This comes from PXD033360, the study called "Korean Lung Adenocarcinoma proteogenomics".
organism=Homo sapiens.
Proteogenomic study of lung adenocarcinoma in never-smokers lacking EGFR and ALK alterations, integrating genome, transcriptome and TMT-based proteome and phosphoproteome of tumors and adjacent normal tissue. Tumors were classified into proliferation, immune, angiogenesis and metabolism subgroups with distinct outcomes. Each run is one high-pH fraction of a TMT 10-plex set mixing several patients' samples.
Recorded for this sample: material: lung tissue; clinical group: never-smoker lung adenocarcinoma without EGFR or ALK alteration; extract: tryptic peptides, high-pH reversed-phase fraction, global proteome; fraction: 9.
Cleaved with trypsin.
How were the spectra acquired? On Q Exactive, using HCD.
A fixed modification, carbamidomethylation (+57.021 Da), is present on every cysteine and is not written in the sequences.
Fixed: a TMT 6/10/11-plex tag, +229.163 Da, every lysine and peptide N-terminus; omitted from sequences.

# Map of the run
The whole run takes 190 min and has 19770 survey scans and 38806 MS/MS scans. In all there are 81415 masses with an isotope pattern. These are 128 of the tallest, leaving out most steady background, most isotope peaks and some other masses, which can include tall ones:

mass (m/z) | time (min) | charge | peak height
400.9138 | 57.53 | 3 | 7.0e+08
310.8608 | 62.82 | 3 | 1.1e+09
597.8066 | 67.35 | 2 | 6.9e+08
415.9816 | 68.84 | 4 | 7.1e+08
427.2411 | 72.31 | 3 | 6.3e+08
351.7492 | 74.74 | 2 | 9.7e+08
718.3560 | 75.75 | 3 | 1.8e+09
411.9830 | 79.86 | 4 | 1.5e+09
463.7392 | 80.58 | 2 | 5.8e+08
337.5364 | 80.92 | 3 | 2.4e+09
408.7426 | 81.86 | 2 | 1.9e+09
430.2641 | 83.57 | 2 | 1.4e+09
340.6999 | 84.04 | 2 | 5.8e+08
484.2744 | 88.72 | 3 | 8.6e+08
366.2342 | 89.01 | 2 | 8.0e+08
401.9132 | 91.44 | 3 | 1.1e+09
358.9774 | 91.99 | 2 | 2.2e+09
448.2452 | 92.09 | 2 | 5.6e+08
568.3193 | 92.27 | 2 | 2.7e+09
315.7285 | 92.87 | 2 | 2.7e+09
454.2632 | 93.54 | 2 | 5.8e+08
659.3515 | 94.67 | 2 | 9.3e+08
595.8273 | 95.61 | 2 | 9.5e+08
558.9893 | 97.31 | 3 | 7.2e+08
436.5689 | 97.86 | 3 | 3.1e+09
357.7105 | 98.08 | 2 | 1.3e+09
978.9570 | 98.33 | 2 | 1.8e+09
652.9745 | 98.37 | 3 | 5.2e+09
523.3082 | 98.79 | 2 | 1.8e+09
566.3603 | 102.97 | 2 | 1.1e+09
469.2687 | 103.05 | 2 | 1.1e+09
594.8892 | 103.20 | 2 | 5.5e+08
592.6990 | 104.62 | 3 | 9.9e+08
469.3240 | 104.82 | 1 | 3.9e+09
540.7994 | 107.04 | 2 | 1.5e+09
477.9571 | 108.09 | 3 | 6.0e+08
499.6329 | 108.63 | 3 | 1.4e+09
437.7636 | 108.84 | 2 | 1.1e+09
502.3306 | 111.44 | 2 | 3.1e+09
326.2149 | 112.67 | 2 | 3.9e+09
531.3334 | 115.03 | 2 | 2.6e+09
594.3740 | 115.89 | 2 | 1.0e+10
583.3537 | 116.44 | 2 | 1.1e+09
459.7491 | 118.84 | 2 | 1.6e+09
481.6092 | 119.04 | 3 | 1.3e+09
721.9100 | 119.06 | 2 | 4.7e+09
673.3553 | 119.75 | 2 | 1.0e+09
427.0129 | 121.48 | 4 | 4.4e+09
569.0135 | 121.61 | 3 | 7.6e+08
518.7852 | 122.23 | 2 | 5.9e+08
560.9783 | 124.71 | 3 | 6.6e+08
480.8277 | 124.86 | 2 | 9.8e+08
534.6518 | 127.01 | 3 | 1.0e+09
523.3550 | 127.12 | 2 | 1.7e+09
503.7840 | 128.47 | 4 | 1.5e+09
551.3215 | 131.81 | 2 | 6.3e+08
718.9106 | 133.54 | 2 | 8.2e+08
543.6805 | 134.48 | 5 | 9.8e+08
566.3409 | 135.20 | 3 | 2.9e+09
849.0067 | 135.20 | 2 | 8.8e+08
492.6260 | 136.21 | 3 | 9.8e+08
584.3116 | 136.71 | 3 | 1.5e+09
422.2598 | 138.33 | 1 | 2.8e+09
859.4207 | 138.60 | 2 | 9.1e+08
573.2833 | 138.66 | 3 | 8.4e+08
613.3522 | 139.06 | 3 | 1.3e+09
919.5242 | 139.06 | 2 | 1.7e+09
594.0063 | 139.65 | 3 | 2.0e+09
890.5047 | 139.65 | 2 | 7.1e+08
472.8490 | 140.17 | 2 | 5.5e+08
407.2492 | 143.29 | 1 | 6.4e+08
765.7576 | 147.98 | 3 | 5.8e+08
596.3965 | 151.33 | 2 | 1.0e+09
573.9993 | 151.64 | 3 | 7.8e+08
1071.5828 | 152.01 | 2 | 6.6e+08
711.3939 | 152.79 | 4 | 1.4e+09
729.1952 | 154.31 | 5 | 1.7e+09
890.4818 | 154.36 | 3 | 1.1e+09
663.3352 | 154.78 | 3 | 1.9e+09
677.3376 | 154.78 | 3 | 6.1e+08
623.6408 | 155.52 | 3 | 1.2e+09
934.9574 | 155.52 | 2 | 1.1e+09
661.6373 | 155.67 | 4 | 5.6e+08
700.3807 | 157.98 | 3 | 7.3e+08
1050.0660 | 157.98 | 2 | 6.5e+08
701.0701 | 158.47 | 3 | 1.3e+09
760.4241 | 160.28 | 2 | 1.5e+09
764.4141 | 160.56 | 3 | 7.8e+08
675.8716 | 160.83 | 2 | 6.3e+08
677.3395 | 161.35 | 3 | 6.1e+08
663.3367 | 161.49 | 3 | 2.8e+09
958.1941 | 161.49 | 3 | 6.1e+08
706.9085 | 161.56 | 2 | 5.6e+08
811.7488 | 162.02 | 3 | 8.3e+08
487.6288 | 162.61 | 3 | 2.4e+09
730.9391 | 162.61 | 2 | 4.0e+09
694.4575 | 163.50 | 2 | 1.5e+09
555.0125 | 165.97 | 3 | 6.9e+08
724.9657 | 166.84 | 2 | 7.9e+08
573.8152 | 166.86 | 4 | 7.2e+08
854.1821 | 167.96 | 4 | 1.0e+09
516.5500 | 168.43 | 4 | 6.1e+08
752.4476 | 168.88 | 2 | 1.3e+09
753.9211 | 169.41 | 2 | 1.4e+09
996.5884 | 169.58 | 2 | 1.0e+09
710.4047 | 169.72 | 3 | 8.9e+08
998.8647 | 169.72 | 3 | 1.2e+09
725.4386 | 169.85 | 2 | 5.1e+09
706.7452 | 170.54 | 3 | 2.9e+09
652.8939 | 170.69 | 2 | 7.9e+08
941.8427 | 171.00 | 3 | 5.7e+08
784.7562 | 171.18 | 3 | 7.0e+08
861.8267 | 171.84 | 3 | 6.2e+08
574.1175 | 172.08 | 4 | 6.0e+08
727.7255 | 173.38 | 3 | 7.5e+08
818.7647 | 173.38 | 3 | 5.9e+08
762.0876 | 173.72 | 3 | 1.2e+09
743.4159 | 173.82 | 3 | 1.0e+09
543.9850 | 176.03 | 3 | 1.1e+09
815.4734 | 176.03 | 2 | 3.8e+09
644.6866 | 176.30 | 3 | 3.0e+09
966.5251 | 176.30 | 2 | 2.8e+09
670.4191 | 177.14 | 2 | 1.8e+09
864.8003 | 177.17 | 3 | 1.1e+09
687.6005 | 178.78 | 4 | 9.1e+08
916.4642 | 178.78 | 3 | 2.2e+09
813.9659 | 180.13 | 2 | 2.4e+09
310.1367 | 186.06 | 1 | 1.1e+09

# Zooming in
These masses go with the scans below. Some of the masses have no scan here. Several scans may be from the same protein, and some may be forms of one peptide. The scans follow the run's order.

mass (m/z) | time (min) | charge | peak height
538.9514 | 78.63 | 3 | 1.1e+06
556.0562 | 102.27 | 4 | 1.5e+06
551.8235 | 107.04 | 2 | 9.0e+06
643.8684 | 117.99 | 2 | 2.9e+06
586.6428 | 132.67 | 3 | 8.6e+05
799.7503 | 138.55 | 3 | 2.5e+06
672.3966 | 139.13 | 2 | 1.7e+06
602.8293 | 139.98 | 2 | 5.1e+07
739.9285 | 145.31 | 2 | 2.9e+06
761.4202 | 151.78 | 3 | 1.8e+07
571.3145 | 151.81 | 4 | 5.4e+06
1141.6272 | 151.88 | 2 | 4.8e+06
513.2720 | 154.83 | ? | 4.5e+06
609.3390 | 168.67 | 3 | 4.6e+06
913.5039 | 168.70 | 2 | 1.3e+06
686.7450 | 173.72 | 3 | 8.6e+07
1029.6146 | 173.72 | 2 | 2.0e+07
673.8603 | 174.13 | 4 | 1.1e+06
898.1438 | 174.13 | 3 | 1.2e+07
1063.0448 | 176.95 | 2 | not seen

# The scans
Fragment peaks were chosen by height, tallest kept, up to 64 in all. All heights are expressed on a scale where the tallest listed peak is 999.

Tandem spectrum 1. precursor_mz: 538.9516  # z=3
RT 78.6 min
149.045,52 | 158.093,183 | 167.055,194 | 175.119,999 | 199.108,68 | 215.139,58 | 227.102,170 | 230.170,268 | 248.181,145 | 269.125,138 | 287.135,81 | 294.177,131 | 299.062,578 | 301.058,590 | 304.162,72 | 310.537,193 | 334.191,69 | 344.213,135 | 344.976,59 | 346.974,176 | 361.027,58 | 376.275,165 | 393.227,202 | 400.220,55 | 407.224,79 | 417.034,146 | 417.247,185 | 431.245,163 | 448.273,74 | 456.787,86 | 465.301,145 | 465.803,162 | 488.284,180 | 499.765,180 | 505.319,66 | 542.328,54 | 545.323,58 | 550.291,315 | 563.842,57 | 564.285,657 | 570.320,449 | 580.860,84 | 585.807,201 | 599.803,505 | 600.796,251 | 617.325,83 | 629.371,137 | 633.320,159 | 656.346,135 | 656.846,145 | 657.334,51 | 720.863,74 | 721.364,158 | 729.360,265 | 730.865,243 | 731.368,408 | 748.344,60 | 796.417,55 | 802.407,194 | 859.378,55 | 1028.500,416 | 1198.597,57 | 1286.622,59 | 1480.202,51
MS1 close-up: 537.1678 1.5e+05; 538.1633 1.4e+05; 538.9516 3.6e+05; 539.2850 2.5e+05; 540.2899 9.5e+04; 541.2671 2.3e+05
Labelled peaks: 158.093 is y1-17, 175.119 is y1, 199.108 is internal PE-28, 227.102 is internal PE, 230.170 is cleaved tag, 287.135 is y2-17, 294.177 is b3(2+), 304.162 is y2, 334.191 is b4-17(2+), 344.213 is b1, 400.220 is y3-17, 407.224 is b5(2+), 417.247 is y3, 431.245 is b2, 488.284 is y4, 499.765 is b7(2+), 564.285 is b8(2+), 570.320 is b3-17, 599.803 is b9(2+), 617.325 is y5, 656.346 is b10(2+), 656.846 is b10(2+) M+1, 720.863 is b11(2+), 731.368 is y6, 796.417 is b5-17, 802.407 is y7, 1028.500 is y9, 1198.597 is b9
Rank 1: NSRPEANEALER
Estimated probability: 99%
Close rivals: none found

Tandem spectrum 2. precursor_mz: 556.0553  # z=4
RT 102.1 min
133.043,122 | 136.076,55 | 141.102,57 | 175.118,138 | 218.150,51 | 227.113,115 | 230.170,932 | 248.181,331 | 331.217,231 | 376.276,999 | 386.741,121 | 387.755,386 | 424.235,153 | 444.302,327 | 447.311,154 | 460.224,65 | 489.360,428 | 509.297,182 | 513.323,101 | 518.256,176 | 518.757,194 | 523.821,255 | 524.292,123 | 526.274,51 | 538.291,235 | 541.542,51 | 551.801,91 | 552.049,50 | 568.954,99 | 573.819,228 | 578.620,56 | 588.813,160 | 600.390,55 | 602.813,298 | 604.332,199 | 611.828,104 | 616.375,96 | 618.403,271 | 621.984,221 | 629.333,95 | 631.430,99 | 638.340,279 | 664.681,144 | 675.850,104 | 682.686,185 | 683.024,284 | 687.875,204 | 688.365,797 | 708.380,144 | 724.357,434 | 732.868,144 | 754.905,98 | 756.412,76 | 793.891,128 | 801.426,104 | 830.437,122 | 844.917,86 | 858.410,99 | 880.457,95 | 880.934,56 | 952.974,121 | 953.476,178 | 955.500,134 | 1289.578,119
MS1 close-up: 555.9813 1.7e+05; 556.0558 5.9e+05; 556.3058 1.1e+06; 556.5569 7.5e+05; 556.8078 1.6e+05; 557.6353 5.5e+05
Labelled peaks: 133.043 is Imm-C(cam), 230.170 is cleaved tag, 331.217 is b1, 376.276 is y1, 387.755 is y4(2+), 424.235 is b5(2+), 444.302 is b2, 489.360 is y2, 509.297 is y6(2+), 538.291 is b7(2+), 551.801 is prec-17(4+), 552.049 is prec-17(4+) M+1, 573.819 is y7(2+), 600.390 is y3-18, 602.813 is b8(2+), 604.332 is b3, 618.403 is y3, 629.333 is y8-18(2+), 638.340 is y8(2+), 687.875 is y9(2+), 724.357 is b10(2+), 793.891 is b11-17(2+), 830.437 is b5-17, 858.410 is b12-17(2+), 880.457 is y12-18(2+)
Rank 1: TLCSRVEEQDREIK
Estimated probability: 99%
Close rivals: none found

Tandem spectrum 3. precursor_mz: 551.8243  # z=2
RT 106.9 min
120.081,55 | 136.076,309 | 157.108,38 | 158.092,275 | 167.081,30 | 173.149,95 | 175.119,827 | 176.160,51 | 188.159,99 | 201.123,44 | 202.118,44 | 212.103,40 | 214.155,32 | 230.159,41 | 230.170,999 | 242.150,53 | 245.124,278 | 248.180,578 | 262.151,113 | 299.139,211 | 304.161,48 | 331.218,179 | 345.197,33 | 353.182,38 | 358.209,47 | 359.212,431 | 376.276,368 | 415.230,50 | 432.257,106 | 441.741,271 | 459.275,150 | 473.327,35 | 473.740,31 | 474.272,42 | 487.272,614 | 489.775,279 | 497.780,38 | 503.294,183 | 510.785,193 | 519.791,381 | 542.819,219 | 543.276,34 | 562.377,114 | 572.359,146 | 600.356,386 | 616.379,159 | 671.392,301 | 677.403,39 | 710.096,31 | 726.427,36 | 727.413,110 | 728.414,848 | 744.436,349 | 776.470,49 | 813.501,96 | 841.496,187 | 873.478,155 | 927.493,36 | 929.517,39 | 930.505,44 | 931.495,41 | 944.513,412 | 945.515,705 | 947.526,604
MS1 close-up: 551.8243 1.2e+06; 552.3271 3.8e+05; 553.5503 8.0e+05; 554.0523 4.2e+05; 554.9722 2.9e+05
Labelled peaks: 157.108 is y1-18, 158.092 is y1-17, 175.119 is y1, 201.123 is internal LS, 214.155 is internal QI-28, 230.170 is cleaved tag, 242.150 is internal QI, 245.124 is y2-17, 262.151 is y2, 331.218 is a1, 358.209 is y3-17, 359.212 is b1, 415.230 is y4-17, 432.257 is y4, 459.275 is a2, 487.272 is b2, 503.294 is y5, 542.819 is prec-18(2+), 572.359 is a3, 600.356 is b3, 616.379 is y6, 671.392 is b4, 726.427 is y7-18, 727.413 is y7-17, 728.414 is b5, 744.436 is y7, 813.501 is a6, 841.496 is b6
Rank 1: EQIAGLSR
Estimated probability: 99%
Close rivals: none found

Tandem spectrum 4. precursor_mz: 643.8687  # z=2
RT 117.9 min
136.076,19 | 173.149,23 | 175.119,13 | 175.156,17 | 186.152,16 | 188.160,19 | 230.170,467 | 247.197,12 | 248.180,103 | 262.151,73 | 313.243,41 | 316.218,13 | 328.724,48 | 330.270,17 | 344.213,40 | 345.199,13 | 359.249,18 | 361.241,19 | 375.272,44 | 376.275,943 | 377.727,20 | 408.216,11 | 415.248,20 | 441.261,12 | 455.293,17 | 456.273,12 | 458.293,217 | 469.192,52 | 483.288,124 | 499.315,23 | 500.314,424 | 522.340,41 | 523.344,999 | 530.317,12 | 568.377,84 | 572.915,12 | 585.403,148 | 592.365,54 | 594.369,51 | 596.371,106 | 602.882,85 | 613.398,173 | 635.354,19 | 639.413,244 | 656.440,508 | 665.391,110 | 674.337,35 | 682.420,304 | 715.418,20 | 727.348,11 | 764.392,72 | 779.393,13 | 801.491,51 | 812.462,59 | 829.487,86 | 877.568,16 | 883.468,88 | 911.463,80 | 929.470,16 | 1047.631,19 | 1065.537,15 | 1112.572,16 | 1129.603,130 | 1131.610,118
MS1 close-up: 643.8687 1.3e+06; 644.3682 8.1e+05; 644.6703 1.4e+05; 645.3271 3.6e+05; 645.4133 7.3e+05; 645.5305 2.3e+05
Labelled peaks: no ion series assigned
Rank 1: no confident match

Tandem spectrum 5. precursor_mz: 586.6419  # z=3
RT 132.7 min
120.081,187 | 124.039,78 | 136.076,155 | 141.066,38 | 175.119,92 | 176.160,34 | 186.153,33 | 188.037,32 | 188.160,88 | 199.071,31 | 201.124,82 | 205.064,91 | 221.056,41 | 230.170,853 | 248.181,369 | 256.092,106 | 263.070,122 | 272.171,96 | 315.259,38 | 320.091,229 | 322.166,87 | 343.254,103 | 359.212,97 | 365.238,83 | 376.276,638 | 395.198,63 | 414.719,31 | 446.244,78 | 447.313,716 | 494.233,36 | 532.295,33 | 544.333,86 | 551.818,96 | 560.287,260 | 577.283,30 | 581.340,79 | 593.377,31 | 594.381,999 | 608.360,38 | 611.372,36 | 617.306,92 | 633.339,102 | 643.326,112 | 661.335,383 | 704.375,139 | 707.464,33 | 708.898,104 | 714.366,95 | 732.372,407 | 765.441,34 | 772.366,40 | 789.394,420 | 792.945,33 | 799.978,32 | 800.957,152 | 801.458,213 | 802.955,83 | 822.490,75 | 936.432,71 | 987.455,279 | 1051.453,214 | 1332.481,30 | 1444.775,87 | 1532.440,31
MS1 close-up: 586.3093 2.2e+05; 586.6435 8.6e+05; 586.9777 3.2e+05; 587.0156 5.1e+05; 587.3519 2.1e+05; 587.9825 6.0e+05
Labelled peaks: 120.081 is Imm-F, 205.064 is internal GM(ox), 230.170 is cleaved tag, 263.070 is internal M(ox)D, 320.091 is internal GM(ox)D, 359.212 is b1, 376.276 is y1, 446.244 is b2, 447.313 is y2, 532.295 is a3, 560.287 is b3, 594.381 is y3, 633.339 is a4, 643.326 is b4-18, 661.335 is b4, 704.375 is a5, 707.464 is y4, 714.366 is b5-18, 732.372 is b5, 772.366 is b6-17, 789.394 is b6, 822.490 is y5, 936.432 is b7, 987.455 is b8-64, 1051.453 is b8
Rank 1: ESNTAGM(ox)DIFAK
Estimated probability: 99%
Close rivals: none found

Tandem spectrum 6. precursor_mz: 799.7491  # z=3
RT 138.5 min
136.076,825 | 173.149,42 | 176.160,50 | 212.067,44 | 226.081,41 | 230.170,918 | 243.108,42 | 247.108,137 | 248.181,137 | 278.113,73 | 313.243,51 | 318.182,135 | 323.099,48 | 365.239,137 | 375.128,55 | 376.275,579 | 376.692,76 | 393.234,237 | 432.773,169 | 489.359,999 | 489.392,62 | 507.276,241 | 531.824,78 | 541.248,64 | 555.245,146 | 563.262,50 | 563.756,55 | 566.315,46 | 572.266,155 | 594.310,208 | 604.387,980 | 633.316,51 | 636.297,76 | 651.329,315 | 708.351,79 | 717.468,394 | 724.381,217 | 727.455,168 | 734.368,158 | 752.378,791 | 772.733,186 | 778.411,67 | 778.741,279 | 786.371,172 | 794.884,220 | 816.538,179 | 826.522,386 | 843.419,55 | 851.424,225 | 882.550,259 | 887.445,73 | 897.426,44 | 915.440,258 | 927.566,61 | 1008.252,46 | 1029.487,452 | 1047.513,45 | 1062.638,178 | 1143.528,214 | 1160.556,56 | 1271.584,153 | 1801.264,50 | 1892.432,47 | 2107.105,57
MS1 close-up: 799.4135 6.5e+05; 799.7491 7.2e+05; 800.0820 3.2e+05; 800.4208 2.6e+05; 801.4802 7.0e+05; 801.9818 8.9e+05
Labelled peaks: 136.076 is Imm-Y, 230.170 is cleaved tag, 243.108 is internal NQ, 278.113 is internal YN, 365.239 is a1, 376.275 is y1, 393.234 is b1, 489.359 is y2, 507.276 is b2, 566.315 is a3, 594.310 is b3, 604.387 is y3, 633.316 is b4-18, 651.329 is b4, 717.468 is y4, 724.381 is a5, 734.368 is b5-18, 752.378 is b5, 778.411 is prec-64(3+), 816.538 is y5, 887.445 is a6, 897.426 is b6-18, 915.440 is b6, 1029.487 is b7, 1062.638 is y7-64, 1143.528 is b8, 1271.584 is b9
Rank 1: YNSGTYNNQYM(ox)VLDLK
Estimated probability: 90%
Close rivals: none found

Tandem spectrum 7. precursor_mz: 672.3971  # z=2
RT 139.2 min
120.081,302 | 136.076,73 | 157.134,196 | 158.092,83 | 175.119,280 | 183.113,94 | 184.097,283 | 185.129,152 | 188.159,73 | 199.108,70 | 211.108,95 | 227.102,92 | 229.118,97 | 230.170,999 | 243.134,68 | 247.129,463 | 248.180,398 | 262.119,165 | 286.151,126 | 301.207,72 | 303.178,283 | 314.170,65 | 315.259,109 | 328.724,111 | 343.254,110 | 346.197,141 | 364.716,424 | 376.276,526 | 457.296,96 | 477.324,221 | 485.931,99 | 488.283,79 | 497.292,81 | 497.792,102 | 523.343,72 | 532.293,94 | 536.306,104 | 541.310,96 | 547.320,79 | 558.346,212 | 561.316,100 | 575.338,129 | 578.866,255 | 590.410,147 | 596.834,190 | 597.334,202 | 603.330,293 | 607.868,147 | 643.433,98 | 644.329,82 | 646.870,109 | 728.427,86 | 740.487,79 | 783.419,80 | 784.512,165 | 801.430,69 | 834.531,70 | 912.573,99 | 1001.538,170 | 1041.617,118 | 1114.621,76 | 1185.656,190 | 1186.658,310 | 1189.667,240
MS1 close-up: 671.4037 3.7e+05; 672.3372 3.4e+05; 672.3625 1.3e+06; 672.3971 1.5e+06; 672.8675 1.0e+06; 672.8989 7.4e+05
Labelled peaks: 158.092 is y1-17, 175.119 is y1, 230.170 is cleaved tag, 286.151 is y2-17, 303.178 is y2, 315.259 is a1, 343.254 is b1, 457.296 is b2, 558.346 is b3, 784.512 is b5, 912.573 is b6, 1001.538 is y8, 1041.617 is b7
Rank 1: LNTILQEQR
Estimated probability: 99%
Close rivals: none found

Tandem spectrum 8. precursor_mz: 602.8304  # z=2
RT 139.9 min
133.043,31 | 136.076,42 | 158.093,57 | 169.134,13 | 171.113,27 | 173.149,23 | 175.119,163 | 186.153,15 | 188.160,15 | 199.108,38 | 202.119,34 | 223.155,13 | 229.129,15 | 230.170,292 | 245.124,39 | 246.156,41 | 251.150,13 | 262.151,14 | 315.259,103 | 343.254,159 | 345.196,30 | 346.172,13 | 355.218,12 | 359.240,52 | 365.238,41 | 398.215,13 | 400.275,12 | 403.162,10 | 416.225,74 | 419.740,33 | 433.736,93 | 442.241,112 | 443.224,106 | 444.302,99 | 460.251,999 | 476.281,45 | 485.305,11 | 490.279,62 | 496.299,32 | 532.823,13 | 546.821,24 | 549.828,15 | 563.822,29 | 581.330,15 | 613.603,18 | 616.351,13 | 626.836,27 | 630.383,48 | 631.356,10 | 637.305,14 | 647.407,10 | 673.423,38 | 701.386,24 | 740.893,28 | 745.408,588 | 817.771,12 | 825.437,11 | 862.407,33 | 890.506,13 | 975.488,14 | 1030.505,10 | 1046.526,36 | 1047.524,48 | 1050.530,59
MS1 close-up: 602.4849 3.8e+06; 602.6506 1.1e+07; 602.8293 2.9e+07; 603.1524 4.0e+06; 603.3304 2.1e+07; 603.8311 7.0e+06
Labelled peaks: 158.093 is y1-17, 171.113 is internal PT-28, 175.119 is y1, 199.108 is internal PT, 230.170 is cleaved tag, 245.124 is y2-17, 262.151 is y2, 315.259 is a1, 343.254 is b1, 346.172 is y3-17, 403.162 is internal TWD, 442.241 is y4-18, 443.224 is y4-17, 444.302 is b2, 460.251 is y4, 630.383 is b3, 745.408 is b4, 862.407 is y7
Rank 1: LTWDPTSR
Estimated probability: 99%
Close rivals: none found

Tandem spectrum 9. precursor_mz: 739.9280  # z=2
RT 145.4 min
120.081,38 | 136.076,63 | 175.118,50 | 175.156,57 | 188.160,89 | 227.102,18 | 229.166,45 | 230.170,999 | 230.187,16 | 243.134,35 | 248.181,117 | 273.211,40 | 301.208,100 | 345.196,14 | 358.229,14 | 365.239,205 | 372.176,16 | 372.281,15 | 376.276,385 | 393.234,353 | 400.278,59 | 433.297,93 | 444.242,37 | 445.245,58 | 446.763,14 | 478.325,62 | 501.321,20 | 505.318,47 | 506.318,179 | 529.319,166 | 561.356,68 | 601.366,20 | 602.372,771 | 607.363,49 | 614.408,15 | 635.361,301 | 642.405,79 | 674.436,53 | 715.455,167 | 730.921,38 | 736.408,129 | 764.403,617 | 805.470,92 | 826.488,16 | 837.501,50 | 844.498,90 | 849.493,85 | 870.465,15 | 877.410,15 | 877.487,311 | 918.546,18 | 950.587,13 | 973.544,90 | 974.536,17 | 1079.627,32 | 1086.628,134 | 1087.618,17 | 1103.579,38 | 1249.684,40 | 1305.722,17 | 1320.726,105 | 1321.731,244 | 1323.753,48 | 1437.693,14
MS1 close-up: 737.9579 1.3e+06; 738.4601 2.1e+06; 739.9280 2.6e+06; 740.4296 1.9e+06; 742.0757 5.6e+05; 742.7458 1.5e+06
Labelled peaks: 136.076 is Imm-Y, 227.102 is internal PE, 230.170 is cleaved tag, 243.134 is internal LE, 358.229 is y4(2+), 365.239 is a1, 372.176 is internal LEE, 376.276 is y1, 393.234 is b1, 478.325 is a2, 505.318 is y2, 506.318 is b2, 602.372 is y3, 607.363 is a3, 635.361 is b3, 715.455 is y4, 730.921 is prec-18(2+), 736.408 is a4, 764.403 is b4, 826.488 is y5-18, 844.498 is y5, 849.493 is a5, 877.487 is b5, 973.544 is y6, 974.536 is b6, 1086.628 is y7, 1103.579 is b7
Rank 1: YLEELPEK
Estimated probability: 99%
Close rivals: none found
Looks chimeric with: AVEIYIQGK [z=2] - 400.278 is b2, 433.297 is y2, 529.319 is b3, 561.356 is y3, 642.405 is b4, 674.436 is y4, 805.470 is b5, 837.501 is y5, 918.546 is b6, 950.587 is y6, 1079.627 is y7

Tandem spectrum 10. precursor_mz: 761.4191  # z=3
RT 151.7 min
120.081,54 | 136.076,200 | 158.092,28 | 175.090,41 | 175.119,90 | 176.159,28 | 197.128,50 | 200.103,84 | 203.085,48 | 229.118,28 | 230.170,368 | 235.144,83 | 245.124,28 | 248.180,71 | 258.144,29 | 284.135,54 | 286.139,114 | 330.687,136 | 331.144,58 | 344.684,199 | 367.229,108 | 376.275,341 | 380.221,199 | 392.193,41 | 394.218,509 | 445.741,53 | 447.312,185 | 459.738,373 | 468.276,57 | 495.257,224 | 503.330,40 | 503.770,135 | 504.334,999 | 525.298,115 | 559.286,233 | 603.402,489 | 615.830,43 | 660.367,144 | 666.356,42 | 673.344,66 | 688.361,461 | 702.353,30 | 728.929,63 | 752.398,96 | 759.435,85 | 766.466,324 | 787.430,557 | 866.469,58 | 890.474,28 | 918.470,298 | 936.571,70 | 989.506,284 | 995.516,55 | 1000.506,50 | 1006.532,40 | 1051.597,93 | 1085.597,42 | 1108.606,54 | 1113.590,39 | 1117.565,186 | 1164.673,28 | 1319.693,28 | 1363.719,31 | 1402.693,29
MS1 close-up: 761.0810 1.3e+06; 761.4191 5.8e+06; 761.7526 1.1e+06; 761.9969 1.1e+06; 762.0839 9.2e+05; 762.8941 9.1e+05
Labelled peaks: 136.076 is Imm-Y, 175.090 is internal MA-28, 200.103 is internal AQ, 203.085 is internal MA, 229.118 is internal ID, 230.170 is cleaved tag, 286.139 is internal IDG, 331.144 is internal MAQ, 344.684 is b4(2+), 367.229 is b1, 376.275 is y1, 394.218 is b5(2+), 447.312 is y2, 459.738 is b6(2+), 468.276 is b2, 495.257 is b7(2+), 504.334 is y3, 525.298 is b3, 559.286 is b8(2+), 603.402 is y4, 615.830 is b9(2+), 660.367 is a4, 673.344 is b10(2+), 688.361 is b4, 759.435 is a5, 766.466 is y5, 787.430 is b5, 890.474 is a6, 918.470 is b6, 936.571 is y7, 989.506 is b7, 1051.597 is y8, 1117.565 is b8, 1164.673 is y9, 1402.693 is b11
Rank 1: HTGYVMAQIDGLYVGAK as its M+1 isotope
Estimated probability: 99%
Close rivals: none found

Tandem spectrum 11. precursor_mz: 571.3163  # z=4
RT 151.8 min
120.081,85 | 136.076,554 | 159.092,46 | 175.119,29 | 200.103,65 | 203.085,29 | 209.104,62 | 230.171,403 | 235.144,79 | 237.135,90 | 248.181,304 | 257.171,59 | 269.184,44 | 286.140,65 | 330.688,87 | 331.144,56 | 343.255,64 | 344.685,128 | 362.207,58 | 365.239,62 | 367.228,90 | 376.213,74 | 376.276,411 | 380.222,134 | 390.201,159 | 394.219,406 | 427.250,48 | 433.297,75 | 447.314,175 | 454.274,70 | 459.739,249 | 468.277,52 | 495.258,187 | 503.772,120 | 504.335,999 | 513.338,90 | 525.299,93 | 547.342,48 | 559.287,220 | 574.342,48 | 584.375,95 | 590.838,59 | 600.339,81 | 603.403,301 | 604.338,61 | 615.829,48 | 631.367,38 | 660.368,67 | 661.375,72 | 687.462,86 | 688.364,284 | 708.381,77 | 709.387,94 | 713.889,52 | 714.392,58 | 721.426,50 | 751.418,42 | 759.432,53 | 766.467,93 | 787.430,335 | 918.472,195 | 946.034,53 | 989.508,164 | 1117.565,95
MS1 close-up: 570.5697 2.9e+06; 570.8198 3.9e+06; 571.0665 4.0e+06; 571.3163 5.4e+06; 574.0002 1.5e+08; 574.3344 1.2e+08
Labelled peaks: 136.076 is Imm-Y, 200.103 is internal AQ, 203.085 is internal MA, 230.171 is cleaved tag, 286.140 is internal IDG, 331.144 is internal MAQ, 344.685 is b4(2+), 367.228 is b1, 376.276 is y1, 394.219 is b5(2+), 447.314 is y2, 459.739 is b6(2+), 468.277 is b2, 495.258 is b7(2+), 504.335 is y3, 525.299 is b3, 559.287 is b8(2+), 603.403 is y4, 615.829 is b9(2+), 660.368 is a4, 661.375 is a4 M+1, 688.364 is b4, 759.432 is a5, 766.467 is y5, 787.430 is b5, 918.472 is b6, 989.508 is b7, 1117.565 is b8
Rank 1: HTGYVMAQIDGLYVGAK as its M+1 isotope
Estimated probability: 99%
Close rivals: none found

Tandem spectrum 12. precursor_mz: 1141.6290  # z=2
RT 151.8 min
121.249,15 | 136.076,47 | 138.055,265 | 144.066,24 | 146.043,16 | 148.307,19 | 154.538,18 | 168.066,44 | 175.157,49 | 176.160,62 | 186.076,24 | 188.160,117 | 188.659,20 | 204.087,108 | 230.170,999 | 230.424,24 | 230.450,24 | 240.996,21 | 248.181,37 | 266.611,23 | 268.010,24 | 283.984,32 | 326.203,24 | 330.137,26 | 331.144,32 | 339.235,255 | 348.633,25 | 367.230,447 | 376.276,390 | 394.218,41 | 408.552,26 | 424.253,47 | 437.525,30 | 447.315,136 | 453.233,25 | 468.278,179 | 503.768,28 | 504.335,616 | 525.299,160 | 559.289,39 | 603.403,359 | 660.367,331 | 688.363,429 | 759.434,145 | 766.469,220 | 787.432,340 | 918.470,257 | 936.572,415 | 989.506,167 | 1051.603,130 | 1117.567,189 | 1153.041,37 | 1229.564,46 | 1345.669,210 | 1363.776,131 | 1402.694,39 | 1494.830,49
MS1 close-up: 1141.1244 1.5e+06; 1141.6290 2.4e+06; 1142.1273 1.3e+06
Labelled peaks: 136.076 is Imm-Y, 230.170 is cleaved tag, 331.144 is internal MAQ, 339.235 is a1, 367.230 is b1, 376.276 is y1, 447.315 is y2, 468.278 is b2, 504.335 is y3, 525.299 is b3, 559.289 is b8(2+), 603.403 is y4, 660.367 is a4, 688.363 is b4, 759.434 is a5, 766.469 is y5, 787.432 is b5, 918.470 is b6, 936.572 is y7, 989.506 is b7, 1051.603 is y8, 1117.567 is b8, 1345.669 is b10, 1363.776 is y11, 1402.694 is b11, 1494.830 is y12
Rank 1: HTGYVMAQIDGLYVGAK as its M+1 isotope
Estimated probability: 99%
Close rivals: none found

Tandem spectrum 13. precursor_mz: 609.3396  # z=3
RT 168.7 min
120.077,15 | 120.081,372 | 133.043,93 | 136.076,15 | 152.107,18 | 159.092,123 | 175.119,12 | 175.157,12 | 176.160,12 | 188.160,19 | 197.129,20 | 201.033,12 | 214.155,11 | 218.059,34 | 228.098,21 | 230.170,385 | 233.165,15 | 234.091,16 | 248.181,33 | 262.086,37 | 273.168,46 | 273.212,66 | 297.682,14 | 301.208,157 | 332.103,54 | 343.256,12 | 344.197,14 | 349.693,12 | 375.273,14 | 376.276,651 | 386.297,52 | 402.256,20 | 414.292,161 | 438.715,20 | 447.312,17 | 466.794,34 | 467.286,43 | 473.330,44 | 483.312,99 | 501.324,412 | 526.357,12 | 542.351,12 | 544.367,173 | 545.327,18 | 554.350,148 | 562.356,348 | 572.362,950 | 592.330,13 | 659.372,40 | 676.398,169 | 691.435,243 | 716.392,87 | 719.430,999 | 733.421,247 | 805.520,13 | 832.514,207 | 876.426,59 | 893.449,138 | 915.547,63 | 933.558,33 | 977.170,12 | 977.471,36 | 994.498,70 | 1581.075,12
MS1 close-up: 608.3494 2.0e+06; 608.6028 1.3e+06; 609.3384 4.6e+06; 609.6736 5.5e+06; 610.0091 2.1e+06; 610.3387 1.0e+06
Labelled peaks: 120.081 is Imm-F, 133.043 is Imm-C(cam), 159.092 is Imm-W, 218.059 is internal CG, 230.170 is cleaved tag, 234.091 is internal TC-28, 262.086 is internal TC, 273.168 is y2-17(2+), 273.212 is a1, 301.208 is b1, 332.103 is internal CGN, 376.276 is y1, 386.297 is a2, 414.292 is b2, 438.715 is y5-17(2+), 473.330 is a3, 483.312 is b3-18, 501.324 is b3, 544.367 is a4, 545.327 is y2-17, 554.350 is b4-18, 562.356 is y2, 572.362 is b4, 659.372 is y3-17, 676.398 is y3, 691.435 is a5, 716.392 is y4-17, 719.430 is b5, 733.421 is y4, 832.514 is b6, 876.426 is y5-17, 893.449 is y5, 915.547 is b7-18, 933.558 is b7, 977.471 is y6-17, 994.498 is y6
Rank 1: ALSAFLTCGNWK
Estimated probability: 99%
Close rivals: none found

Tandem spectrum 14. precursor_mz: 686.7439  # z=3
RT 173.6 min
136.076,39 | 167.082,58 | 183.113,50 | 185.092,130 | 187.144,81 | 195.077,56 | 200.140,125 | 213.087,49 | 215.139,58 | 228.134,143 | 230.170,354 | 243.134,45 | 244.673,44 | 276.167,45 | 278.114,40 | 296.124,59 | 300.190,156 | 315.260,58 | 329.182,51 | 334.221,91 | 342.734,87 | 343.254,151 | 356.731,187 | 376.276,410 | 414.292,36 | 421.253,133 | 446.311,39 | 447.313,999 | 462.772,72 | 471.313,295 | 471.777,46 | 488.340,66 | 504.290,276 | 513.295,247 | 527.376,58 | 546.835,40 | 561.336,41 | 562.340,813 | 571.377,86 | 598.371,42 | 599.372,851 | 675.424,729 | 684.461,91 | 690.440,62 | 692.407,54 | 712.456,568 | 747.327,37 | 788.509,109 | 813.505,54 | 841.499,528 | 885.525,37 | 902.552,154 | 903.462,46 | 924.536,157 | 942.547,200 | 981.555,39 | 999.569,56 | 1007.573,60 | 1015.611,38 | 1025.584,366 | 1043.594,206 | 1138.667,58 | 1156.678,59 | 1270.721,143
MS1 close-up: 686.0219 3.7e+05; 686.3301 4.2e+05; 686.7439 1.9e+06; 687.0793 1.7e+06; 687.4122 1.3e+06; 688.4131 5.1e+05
Labelled peaks: 187.144 is internal TL-28, 200.140 is internal LN-28, 215.139 is internal TL, 228.134 is internal LN, 230.170 is cleaved tag, 243.134 is internal IE, 315.260 is a1, 329.182 is internal TLN, 343.254 is b1, 376.276 is y1, 447.313 is y2, 471.313 is b2, 562.340 is y3, 571.377 is a3, 599.372 is b3, 675.424 is y4, 684.461 is a4, 712.456 is b4, 788.509 is y5, 813.505 is a5, 841.499 is b5, 885.525 is y6-17, 902.552 is y6, 924.536 is b6-18, 942.547 is b6, 1025.584 is b7-18, 1043.594 is b7, 1138.667 is b8-18, 1156.678 is b8, 1270.721 is b9
Rank 1: IQQIETTLNILDAK
Estimated probability: 99%
Close rivals: none found

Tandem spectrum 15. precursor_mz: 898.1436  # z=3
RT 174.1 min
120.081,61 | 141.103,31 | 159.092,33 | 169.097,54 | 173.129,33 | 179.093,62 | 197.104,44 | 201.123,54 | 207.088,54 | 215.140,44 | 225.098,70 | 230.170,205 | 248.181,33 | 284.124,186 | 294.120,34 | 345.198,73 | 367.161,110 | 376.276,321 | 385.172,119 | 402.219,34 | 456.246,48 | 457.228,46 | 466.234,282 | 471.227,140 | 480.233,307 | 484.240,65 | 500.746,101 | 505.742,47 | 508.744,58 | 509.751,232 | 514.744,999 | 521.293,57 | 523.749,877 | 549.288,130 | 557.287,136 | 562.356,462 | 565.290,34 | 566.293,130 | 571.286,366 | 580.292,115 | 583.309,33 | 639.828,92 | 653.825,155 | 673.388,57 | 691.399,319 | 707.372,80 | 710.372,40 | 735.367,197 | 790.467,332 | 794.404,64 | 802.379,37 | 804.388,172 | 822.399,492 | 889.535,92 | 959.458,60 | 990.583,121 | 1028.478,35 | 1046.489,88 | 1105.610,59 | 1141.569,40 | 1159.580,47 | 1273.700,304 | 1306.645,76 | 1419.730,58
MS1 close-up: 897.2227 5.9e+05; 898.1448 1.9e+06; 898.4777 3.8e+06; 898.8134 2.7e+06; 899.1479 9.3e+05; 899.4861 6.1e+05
Labelled peaks: 120.081 is Imm-F, 141.103 is internal PA-28, 159.092 is Imm-W, 169.097 is internal PA, 173.129 is internal SI-28, 197.104 is internal SH-28, 201.123 is internal SI, 207.088 is internal SH-18, 225.098 is internal SH, 230.170 is cleaved tag, 284.124 is internal PAD, 345.198 is b1, 376.276 is y1, 385.172 is internal PADT, 402.219 is b2, 471.227 is b6-18(2+), 480.233 is b6(2+), 484.240 is internal PADTV, 514.744 is b7-18(2+), 521.293 is a3, 523.749 is b7(2+), 549.288 is b3, 562.356 is y2, 571.286 is b8-18(2+), 580.292 is b8(2+), 583.309 is internal PADTVV, 653.825 is b9(2+), 673.388 is y3-18, 691.399 is y3, 707.372 is a4, 710.372 is b10(2+), 735.367 is b4, 790.467 is y4, 794.404 is a5, 804.388 is b5-18, 822.399 is b5, 889.535 is y5, 959.458 is b6, 990.583 is y6, 1028.478 is b7-18, 1046.489 is b7, 1105.610 is y7, 1141.569 is b8-18, 1159.580 is b8, 1273.700 is y9, 1306.645 is b9, 1419.730 is b10
Rank 1: DGFWSHSIFLPADTVVEWK
Estimated probability: 99%
Close rivals: none found

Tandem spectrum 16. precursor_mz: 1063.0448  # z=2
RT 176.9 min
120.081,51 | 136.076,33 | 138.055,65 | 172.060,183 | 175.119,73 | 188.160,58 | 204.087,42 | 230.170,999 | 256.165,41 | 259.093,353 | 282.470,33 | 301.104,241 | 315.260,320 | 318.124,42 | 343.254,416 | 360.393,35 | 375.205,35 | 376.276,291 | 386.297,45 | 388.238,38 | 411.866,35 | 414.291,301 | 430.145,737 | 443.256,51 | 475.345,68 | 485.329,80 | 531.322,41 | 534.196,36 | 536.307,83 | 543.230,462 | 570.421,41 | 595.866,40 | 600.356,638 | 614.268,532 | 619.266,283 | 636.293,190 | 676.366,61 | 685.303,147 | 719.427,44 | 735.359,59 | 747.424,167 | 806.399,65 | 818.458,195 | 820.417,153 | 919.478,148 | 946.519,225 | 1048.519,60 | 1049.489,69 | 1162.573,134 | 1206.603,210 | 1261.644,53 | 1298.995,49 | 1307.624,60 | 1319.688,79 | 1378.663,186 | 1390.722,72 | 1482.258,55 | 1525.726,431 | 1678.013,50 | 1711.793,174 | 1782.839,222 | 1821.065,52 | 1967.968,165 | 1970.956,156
Labelled peaks: 120.081 is Imm-F, 175.119 is y1, 230.170 is cleaved tag, 315.260 is a1, 318.124 is y2-17, 343.254 is b1, 386.297 is a2, 414.291 is b2, 485.329 is b3, 600.356 is b4, 619.266 is y5-17, 636.293 is y5, 719.427 is a5, 735.359 is y6, 747.424 is b5, 806.399 is y7, 818.458 is b6, 919.478 is y8, 946.519 is b7, 1048.519 is y9, 1206.603 is b9, 1307.624 is y11, 1319.688 is b10, 1378.663 is y12, 1390.722 is b11, 1525.726 is y13, 1711.793 is y15, 1782.839 is y16
Rank 1: LAADFAQMELAVGPFCR
Estimated probability: 99%
Close rivals: none found

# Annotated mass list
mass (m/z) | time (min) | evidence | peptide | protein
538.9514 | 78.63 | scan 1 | NSRPEANEALER | CLIC4
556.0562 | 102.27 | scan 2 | TLCSRVEEQDREIK | COL14A1
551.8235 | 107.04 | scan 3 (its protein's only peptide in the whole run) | EQIAGLSR | DAG1 (rests on one peptide)
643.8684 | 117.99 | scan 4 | not assigned | -
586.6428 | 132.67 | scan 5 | ESNTAGM(ox)DIFAK | CLIC4
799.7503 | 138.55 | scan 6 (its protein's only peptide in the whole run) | YNSGTYNNQYM(ox)VLDLK | PLBD1 (rests on one peptide)
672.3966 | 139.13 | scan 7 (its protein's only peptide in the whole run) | LNTILQEQR | TRIM13 (rests on one peptide)
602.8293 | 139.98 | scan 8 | LTWDPTSR | COL14A1
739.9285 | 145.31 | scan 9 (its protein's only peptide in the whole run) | YLEELPEK | GSTM1 (or a close relative) (rests on one peptide)
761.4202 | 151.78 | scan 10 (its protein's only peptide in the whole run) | HTGYVMAQIDGLYVGAK as its M+1 isotope | PLBD1 (rests on one peptide)
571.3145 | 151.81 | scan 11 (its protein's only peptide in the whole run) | HTGYVMAQIDGLYVGAK as its M+1 isotope | PLBD1 (rests on one peptide)
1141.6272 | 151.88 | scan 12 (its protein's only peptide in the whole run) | HTGYVMAQIDGLYVGAK as its M+1 isotope | PLBD1 (rests on one peptide)
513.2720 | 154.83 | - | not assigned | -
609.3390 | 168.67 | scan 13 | ALSAFLTCGNWK | ELP1
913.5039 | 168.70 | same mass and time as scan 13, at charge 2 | ALSAFLTCGNWK | ELP1
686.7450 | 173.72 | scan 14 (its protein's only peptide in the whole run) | IQQIETTLNILDAK | WASHC3 (rests on one peptide)
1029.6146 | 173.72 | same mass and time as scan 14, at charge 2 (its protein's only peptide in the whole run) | IQQIETTLNILDAK | WASHC3 (rests on one peptide)
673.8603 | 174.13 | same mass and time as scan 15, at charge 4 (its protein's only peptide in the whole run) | DGFWSHSIFLPADTVVEWK | STBD1 (rests on one peptide)
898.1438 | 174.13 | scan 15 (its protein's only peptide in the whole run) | DGFWSHSIFLPADTVVEWK | STBD1 (rests on one peptide)
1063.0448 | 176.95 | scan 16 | LAADFAQMELAVGPFCR | COG5

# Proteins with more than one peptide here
- Scans 1 and 5: 2 peptides of Chloride intracellular channel protein 4 (CLIC4, Q9Y696). These scans cover residues 113-124 and 131-142 of its 253 residues.
- Scans 2 and 8: 2 peptides of Collagen alpha-1(XIV) chain (COL14A1, Q05707). These scans cover residues 333-346 and 553-560 of its 1796 residues.
- Scans 6, 10, 11 and 12: 2 peptides of Phospholipase B-like 1 (PLBD1, Q6P4A8). These scans cover residues 161-177 and 346-361 of its 553 residues.